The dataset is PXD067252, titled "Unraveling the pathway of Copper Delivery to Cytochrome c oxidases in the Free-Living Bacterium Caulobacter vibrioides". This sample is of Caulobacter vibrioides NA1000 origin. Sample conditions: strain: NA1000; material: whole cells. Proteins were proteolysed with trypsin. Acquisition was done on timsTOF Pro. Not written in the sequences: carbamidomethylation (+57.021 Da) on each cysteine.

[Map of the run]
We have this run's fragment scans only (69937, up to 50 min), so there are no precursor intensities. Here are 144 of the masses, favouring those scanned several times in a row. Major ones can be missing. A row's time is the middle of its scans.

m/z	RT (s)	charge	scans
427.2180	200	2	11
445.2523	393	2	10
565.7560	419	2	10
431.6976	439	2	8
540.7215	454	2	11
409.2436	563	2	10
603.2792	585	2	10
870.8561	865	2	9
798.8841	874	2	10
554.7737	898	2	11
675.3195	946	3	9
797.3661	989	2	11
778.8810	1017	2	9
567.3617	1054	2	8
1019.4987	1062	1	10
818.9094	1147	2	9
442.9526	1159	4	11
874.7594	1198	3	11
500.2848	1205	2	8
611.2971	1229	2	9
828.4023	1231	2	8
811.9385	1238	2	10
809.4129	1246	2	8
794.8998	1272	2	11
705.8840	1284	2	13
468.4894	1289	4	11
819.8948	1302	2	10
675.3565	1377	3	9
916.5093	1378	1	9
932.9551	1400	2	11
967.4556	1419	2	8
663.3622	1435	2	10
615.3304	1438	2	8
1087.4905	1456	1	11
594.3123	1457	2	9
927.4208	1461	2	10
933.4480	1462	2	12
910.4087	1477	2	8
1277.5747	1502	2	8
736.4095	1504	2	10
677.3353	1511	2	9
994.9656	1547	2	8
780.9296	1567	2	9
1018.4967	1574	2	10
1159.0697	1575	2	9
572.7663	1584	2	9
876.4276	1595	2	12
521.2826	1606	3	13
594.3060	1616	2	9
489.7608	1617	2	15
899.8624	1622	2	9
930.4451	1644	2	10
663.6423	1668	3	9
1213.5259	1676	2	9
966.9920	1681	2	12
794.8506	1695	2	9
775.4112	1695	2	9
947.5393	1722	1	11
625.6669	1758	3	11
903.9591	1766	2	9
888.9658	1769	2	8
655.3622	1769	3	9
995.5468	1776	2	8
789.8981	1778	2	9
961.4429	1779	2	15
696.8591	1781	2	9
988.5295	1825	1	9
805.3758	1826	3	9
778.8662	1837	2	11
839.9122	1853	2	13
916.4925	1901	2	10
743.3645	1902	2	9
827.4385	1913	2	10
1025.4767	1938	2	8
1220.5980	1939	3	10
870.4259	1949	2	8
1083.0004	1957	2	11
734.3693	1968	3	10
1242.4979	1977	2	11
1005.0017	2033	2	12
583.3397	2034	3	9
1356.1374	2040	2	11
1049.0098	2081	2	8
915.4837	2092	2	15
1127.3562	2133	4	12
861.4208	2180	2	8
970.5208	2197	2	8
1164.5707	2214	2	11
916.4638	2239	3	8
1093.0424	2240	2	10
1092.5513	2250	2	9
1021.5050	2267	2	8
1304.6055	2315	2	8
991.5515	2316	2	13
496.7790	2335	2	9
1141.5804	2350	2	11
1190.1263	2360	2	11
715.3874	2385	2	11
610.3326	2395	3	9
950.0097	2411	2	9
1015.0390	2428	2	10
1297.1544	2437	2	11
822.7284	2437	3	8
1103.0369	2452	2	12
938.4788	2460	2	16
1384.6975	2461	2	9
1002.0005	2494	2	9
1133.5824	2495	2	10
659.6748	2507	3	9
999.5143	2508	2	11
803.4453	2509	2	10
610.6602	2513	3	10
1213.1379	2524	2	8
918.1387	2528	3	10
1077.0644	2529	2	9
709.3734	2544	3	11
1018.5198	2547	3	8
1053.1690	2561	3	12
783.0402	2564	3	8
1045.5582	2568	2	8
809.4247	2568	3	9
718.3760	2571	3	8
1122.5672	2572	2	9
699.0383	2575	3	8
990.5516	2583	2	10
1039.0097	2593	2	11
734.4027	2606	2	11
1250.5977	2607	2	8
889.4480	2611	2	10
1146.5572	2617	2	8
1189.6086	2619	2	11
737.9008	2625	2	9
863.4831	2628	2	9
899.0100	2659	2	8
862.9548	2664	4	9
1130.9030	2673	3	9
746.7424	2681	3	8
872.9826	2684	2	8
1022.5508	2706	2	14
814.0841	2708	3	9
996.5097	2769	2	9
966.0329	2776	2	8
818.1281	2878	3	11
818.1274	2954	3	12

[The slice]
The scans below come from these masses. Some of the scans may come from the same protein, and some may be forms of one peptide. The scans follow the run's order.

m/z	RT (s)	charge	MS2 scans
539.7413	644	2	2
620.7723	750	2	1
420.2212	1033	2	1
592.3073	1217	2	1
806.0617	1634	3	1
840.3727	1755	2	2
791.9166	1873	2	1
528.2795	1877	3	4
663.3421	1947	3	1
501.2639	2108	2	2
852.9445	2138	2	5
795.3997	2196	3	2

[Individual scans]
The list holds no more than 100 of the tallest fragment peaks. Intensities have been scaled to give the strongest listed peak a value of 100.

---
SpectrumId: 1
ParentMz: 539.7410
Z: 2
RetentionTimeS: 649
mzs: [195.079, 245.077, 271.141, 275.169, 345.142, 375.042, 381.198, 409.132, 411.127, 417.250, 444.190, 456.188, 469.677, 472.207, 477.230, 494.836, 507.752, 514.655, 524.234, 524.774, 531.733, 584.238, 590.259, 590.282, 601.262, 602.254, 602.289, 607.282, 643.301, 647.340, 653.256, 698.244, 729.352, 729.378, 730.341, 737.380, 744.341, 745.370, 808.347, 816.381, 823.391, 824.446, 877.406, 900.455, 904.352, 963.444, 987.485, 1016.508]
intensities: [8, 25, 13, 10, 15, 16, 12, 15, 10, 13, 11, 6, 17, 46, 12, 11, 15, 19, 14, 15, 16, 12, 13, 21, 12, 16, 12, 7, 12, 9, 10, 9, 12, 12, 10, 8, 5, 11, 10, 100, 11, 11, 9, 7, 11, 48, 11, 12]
Top candidate: DFSKEHCR (99%)
Assigned peaks:
472.207 y3
601.262 y4
729.352 y5
816.381 y6
963.444 y7
607.282 b5
744.341 b6
904.352 b7
584.238 y4-17
590.259 b5-17

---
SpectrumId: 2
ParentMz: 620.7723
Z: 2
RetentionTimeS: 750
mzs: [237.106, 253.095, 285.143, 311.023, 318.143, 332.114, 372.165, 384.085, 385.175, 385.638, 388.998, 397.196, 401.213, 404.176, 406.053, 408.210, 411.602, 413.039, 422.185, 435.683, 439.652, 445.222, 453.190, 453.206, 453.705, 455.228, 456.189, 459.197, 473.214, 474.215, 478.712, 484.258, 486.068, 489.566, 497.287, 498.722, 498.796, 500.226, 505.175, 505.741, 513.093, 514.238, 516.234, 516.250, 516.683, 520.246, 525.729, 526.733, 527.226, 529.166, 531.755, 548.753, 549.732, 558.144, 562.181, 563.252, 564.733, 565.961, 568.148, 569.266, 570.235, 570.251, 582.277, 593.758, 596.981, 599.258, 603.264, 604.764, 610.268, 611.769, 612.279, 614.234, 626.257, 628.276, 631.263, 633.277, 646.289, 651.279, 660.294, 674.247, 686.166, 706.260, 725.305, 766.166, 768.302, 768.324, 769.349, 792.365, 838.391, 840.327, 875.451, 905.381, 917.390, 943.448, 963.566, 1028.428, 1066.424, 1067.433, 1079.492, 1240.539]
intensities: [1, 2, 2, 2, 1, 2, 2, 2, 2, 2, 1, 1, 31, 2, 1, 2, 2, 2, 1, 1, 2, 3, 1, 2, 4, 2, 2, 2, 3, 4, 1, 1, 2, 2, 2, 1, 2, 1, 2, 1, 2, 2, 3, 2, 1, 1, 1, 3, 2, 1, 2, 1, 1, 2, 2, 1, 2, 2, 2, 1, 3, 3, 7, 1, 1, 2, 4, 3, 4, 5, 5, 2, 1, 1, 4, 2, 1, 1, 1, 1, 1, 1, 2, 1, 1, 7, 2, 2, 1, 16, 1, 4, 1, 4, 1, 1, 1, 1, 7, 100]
Top candidate: TSFHHDDPER (99%)
Assigned peaks:
401.213 y3
516.234 y4
631.263 y5
768.324 y6
905.381 y7
453.190 y7^2+
526.733 y8^2+
570.251 y9^2+
473.214 b4
610.268 b5
725.305 b6
840.327 b7
1066.424 b9
614.234 y5-17
318.143 b3-18
582.277 a5
611.769 prec-18^2+
372.165 int. SFH
505.175 int. HHDD
1067.433 b9 isotope

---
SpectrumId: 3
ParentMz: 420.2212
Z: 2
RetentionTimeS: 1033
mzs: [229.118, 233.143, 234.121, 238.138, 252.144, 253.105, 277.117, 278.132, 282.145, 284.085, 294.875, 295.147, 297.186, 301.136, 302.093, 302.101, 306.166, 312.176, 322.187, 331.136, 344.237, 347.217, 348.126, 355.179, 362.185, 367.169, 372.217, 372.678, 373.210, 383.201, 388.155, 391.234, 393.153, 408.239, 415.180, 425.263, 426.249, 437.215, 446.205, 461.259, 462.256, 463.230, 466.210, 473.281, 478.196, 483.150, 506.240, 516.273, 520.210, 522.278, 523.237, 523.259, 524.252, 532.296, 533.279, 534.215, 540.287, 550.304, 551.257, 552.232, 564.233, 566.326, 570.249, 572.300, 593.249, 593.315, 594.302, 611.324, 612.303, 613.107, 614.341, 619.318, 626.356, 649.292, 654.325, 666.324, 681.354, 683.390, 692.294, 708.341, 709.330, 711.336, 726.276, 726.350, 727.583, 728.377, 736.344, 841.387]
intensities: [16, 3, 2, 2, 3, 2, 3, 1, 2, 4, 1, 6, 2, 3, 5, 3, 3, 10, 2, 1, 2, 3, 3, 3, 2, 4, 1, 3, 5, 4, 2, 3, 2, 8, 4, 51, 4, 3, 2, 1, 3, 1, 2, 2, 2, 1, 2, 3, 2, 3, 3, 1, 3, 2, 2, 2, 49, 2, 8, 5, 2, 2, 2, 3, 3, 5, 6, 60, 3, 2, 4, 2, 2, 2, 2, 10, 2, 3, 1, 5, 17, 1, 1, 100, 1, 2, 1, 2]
Top candidate: DLADHLR (65%) or LDADHLR (25%)
Two adjacent residues could be the other way round.
Assigned peaks under the best match:
425.263 y3
540.287 y4
611.324 y5
306.166 y5^2+
229.118 b2
415.180 b4
408.239 y3-17
522.278 y4-18
523.259 y4-17
593.315 y5-18
594.302 y5-17
282.145 b3-18
437.215 int. LADH

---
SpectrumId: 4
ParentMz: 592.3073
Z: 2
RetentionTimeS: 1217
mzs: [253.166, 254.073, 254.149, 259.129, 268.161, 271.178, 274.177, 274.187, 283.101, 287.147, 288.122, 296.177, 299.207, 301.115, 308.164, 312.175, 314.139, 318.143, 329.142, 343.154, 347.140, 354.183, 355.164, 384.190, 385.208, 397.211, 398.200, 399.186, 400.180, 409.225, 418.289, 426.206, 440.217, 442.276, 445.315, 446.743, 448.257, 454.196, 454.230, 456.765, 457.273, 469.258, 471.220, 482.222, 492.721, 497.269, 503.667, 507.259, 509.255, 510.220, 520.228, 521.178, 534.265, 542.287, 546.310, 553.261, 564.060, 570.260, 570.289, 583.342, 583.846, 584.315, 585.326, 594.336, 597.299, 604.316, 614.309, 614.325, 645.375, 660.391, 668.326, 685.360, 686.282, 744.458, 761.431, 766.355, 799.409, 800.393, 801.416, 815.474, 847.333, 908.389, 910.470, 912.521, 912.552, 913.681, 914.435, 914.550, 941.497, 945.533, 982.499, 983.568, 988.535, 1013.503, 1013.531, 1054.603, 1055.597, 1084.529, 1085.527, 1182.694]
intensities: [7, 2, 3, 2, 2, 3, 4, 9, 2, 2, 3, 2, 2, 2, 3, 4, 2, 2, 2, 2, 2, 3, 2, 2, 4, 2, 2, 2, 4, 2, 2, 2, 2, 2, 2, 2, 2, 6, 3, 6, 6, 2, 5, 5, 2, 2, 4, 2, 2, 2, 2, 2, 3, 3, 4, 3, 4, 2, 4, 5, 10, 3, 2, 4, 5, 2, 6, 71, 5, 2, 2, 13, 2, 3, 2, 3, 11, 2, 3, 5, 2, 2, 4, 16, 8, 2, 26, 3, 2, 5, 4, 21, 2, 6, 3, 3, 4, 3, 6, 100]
Top candidate: VAVDNAPQDVR (99%)
Assigned peaks:
274.187 y2
614.325 y5
685.360 y6
799.409 y7
914.435 y8
1013.503 y9
507.259 y9^2+
1084.529 y10
385.208 b4
570.289 b6
597.299 y5-17
534.265 y10-17^2+
482.222 b5-17
553.261 b6-17
301.115 int. DNA
400.180 int. AVDN
440.217 int. PQDV

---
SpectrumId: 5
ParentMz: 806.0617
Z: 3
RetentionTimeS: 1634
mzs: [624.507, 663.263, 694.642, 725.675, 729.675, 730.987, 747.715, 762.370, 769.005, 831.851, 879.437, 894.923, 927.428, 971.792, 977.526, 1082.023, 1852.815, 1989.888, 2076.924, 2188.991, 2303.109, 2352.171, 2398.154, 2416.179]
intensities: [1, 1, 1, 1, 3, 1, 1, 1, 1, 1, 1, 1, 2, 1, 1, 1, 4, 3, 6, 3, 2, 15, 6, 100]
Top candidate: ILLSHTDGNFM(ox)GHVQQTM(ox)GAVK (60%)
Assigned peaks:
977.526 y9
1852.815 y17
1989.888 y18
2076.924 y19
2303.109 y21
2416.179 prec

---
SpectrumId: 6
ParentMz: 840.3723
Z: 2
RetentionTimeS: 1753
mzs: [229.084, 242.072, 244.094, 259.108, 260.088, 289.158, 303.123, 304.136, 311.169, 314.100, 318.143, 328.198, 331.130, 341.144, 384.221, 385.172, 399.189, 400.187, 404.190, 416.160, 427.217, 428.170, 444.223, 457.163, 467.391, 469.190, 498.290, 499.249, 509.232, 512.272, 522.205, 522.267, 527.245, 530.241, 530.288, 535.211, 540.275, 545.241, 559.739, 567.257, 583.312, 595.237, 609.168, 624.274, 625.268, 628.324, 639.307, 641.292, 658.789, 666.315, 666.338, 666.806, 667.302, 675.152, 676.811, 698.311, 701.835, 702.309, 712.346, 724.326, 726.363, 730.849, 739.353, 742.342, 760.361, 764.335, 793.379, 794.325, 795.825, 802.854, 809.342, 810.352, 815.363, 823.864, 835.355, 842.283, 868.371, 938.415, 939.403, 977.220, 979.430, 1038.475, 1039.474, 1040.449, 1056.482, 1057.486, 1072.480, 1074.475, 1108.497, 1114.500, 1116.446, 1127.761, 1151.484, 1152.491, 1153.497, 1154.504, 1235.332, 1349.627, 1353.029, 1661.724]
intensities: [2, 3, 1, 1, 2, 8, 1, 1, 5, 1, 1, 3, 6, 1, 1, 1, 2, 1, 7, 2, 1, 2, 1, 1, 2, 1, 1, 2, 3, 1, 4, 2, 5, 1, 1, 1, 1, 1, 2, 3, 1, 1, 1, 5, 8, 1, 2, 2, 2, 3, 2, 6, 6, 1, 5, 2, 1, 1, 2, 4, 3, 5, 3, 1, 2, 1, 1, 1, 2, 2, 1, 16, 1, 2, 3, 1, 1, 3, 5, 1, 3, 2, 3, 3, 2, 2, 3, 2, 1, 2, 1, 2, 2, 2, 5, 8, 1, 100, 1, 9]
Top candidate: DSGAPVNTQWGYDNR (99%)
Assigned peaks:
289.158 y2
404.190 y3
567.257 y4
624.274 y5
810.352 y6
938.415 y7
1039.474 y8
1153.497 y9
1349.627 y11
739.353 y13^2+
260.088 b3
331.130 b4
428.170 b5
527.245 b6
641.292 b7
742.342 b8
1056.482 b10
666.315 y11-18^2+
666.806 y11-17^2+
701.835 y12-18^2+
702.309 y12-17^2+
242.072 b3-18
509.232 b6-18
724.326 b8-18
1038.475 b10-18
400.187 a5
499.249 a6
530.241 int. NTQW
540.275 int. PVNTQ
726.363 int. PVNTQW
667.302 y11-17^2+ isotope
1057.486 b10 isotope

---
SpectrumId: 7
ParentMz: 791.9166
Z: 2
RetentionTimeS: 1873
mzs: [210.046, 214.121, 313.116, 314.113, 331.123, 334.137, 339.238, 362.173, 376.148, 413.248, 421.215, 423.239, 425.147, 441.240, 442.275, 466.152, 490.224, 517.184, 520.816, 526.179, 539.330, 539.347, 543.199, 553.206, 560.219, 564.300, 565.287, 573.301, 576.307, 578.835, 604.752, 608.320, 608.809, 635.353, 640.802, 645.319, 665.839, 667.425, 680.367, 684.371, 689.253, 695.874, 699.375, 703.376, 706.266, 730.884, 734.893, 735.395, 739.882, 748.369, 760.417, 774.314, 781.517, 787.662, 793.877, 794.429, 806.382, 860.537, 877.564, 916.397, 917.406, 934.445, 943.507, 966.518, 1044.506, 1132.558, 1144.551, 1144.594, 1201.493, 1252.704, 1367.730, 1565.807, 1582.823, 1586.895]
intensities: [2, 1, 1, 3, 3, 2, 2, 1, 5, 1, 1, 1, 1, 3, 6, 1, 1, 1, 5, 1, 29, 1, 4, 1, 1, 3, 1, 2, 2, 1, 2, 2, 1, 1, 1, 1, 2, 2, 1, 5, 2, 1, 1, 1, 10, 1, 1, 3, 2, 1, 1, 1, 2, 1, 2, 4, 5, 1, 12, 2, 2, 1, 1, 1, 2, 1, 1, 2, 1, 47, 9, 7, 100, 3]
Top candidate: NTDPDYPLKPPIGR (99%)
Assigned peaks:
442.275 y4
539.330 y5
667.425 y6
877.564 y8
520.816 y9^2+
1252.704 y11
1367.730 y12
684.371 y12^2+
734.893 y13^2+
331.123 b3
543.199 b5
706.266 b6
916.397 b8
1044.506 b9
860.537 y8-17
313.116 b3-18
526.179 b5-17
1582.823 prec
339.238 int. PLK
376.148 int. PDY

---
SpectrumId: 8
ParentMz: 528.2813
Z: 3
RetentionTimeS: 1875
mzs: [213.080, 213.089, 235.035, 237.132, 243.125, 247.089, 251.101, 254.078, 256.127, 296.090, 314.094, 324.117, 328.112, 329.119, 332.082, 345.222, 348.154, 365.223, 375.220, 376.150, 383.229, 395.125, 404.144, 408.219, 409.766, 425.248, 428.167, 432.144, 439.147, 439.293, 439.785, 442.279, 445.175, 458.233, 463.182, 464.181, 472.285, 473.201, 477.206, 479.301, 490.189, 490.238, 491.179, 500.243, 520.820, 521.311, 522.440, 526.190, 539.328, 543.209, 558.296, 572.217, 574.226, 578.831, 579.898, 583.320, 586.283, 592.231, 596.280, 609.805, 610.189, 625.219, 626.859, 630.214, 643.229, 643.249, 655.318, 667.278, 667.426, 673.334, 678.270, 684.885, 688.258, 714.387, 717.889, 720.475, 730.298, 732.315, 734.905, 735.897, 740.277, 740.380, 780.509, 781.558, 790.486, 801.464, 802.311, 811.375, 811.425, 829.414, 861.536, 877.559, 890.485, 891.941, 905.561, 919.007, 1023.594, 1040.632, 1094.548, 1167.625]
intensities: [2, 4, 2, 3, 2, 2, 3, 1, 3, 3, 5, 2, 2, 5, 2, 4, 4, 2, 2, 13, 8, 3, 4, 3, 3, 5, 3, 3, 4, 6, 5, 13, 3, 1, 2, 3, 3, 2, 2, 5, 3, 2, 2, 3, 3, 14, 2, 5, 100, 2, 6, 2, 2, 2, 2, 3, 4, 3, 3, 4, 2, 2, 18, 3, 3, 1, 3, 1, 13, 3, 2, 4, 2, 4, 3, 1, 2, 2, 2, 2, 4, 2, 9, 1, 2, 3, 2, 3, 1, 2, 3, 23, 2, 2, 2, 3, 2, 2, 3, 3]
Same neutral mass as scan 7, at another charge and at about the same time. Recurring here: that scan's b5, y4, y5, y6, y8, y9^2+ and y13^2+.
Top candidate: NTDPDYPLKPPIGR (99%)
Assigned peaks:
345.222 y3
442.279 y4
539.328 y5
667.426 y6
780.509 y7
877.559 y8
439.293 y8^2+
1040.632 y9
520.820 y9^2+
626.859 y11^2+
734.905 y13^2+
543.209 b5
425.248 y4-17
1023.594 y9-17
314.094 b3-17
688.258 b6-18
213.089 int. DP
376.150 int. PDY
473.201 int. PDYP
491.179 int. DPDY
714.387 int. PDYPLK

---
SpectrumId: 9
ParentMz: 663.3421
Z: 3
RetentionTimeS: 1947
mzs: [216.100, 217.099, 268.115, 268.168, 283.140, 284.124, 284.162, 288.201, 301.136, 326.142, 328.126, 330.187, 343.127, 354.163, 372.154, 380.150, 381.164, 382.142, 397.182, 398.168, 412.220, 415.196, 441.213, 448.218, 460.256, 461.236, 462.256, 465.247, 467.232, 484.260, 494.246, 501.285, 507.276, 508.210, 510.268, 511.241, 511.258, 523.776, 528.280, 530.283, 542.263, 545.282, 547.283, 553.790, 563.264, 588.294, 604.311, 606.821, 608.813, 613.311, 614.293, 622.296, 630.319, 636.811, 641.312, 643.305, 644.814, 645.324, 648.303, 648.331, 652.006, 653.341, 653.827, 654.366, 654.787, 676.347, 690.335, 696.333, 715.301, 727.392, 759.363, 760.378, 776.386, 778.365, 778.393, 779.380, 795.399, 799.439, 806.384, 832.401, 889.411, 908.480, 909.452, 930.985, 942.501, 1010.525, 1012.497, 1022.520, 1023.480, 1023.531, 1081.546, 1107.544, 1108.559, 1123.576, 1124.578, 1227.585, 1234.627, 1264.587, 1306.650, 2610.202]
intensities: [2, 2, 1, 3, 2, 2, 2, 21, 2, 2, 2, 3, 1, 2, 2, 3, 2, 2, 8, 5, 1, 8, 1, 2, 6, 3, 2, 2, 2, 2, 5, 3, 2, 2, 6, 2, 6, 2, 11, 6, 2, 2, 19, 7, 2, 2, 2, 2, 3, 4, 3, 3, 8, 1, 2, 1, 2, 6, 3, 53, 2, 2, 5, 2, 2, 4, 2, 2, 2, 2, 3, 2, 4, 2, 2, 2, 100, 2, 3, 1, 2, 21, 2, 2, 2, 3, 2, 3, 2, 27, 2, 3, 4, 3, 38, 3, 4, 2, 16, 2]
Top candidate: AVPDQGGAVIGELFDTAATR (90%)
Assigned peaks:
1023.531 y9
909.452 y18^2+
268.168 b3
511.258 b5
696.333 b8
795.399 b9
908.480 b10
501.285 y5-18
778.365 b9-17
398.168 int. PDQG
Likely co-fragmented peptide: AQTNIFTSGDIR (2+, m/z 661.84): y2 288.201, b4 415.196, y4 460.256, b5 528.280, y5 547.283, y6 648.331, y10 1123.576

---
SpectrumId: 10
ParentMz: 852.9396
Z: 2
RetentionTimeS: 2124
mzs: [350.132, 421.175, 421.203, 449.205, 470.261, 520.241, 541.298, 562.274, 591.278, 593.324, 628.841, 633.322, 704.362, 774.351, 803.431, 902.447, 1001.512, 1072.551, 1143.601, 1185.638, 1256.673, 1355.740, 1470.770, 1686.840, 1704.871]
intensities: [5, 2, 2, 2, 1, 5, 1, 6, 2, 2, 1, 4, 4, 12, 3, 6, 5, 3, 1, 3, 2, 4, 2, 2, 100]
Top candidate: AYDVALAVKPDWSNR (99%)
Assigned peaks:
562.274 y4
774.351 y6
902.447 y7
1001.512 y8
1072.551 y9
1185.638 y10
593.324 y10^2+
1256.673 y11
628.841 y11^2+
1355.740 y12
1470.770 y13
350.132 b3
449.205 b4
520.241 b5
633.322 b6
704.362 b7
803.431 b8
1143.601 b11
1704.871 prec

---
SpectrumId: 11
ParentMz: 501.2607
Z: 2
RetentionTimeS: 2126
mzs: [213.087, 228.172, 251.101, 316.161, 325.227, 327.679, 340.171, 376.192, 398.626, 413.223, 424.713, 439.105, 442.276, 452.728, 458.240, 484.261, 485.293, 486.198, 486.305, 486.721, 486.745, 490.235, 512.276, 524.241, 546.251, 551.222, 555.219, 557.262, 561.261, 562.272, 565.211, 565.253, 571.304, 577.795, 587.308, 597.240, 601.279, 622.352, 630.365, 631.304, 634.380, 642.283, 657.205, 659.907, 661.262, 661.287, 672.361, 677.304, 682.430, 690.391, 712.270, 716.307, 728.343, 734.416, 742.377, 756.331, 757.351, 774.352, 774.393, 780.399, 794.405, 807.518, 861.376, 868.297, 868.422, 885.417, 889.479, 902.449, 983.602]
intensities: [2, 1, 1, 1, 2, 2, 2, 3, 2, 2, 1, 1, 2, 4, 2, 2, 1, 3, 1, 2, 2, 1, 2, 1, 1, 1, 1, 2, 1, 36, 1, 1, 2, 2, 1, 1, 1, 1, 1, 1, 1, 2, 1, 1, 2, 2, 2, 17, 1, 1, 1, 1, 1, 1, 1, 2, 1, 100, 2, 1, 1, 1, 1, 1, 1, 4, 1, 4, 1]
Against scan 10, the neutral mass is about 703.36 Da lighter. Recurring here: scan 10's y4, y6 and y7.
Top candidate: VKPDWSNR (98%)
Assigned peaks:
376.192 y3
562.272 y4
677.304 y5
774.352 y6
902.449 y7
228.172 b2
325.227 b3
756.331 y6-18
885.417 y7-17
213.087 int. PD
486.198 int. PDWS

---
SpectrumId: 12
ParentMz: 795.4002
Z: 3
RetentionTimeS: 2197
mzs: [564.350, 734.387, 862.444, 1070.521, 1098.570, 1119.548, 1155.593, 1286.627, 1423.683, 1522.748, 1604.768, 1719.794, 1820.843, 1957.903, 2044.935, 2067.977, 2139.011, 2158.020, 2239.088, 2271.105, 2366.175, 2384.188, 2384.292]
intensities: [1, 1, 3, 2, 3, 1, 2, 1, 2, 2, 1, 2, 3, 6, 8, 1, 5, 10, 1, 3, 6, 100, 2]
Top candidate: ILLSHTDGNFMGHVQQTMGAVK (99%)
Assigned peaks:
734.387 y7
862.444 y8
1155.593 y11
1604.768 y15
1719.794 y16
1820.843 y17
1957.903 y18
2044.935 y19
2158.020 y20
2271.105 y21
564.350 b5
1286.627 b12
1423.683 b13
1522.748 b14
2067.977 b19
2139.011 b20
1119.548 b21^2+
2384.188 prec

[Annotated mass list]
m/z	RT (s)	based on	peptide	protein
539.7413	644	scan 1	DFSKEHCR	thioredoxin-dependent peroxiredoxin (A0A0H3C7B2)
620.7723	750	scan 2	TSFHHDDPER	cheD
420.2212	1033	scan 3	DLADHLR (uncertain)	Asparagine synthetase C-terminal domain protein (A0A0H3CA04), if the peptide is right
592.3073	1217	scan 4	VAVDNAPQDVR	cheD
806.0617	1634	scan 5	ILLSHTDGNFM(ox)GHVQQTM(ox)GAVK (uncertain)	thioredoxin-dependent peroxiredoxin (A0A0H3C7B2), if the peptide is right
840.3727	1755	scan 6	DSGAPVNTQWGYDNR	glnA2
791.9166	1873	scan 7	NTDPDYPLKPPIGR	glnA2
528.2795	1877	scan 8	NTDPDYPLKPPIGR	glnA2
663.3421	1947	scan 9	AVPDQGGAVIGELFDTAATR	Asparagine synthetase C-terminal domain protein (A0A0H3CA04)
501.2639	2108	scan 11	VKPDWSNR	thioredoxin-dependent peroxiredoxin (A0A0H3C7B2)
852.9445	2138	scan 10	AYDVALAVKPDWSNR	thioredoxin-dependent peroxiredoxin (A0A0H3C7B2)
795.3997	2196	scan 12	ILLSHTDGNFMGHVQQTMGAVK	thioredoxin-dependent peroxiredoxin (A0A0H3C7B2)

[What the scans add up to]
- Scans 1, 10, 11 and 12: 4 peptides of thioredoxin-dependent peroxiredoxin (CCNA_01745, A0A0H3C7B2). These scans cover residues 103-110, 125-139 and 150-171 of its 177 residues. Scan 5 may belong here too.
- Scans 2 and 4: 2 peptides of Probable chemoreceptor glutamine deamidase CheD (cheD, B8GZ98). These scans cover residues 2-11 and 159-169 of its 187 residues.
- Scans 6, 7 and 8: 2 peptides of Glutamine synthetase (glnA2, A0A0H3CCS6). These scans cover residues 164-177 and 332-346 of its 465 residues.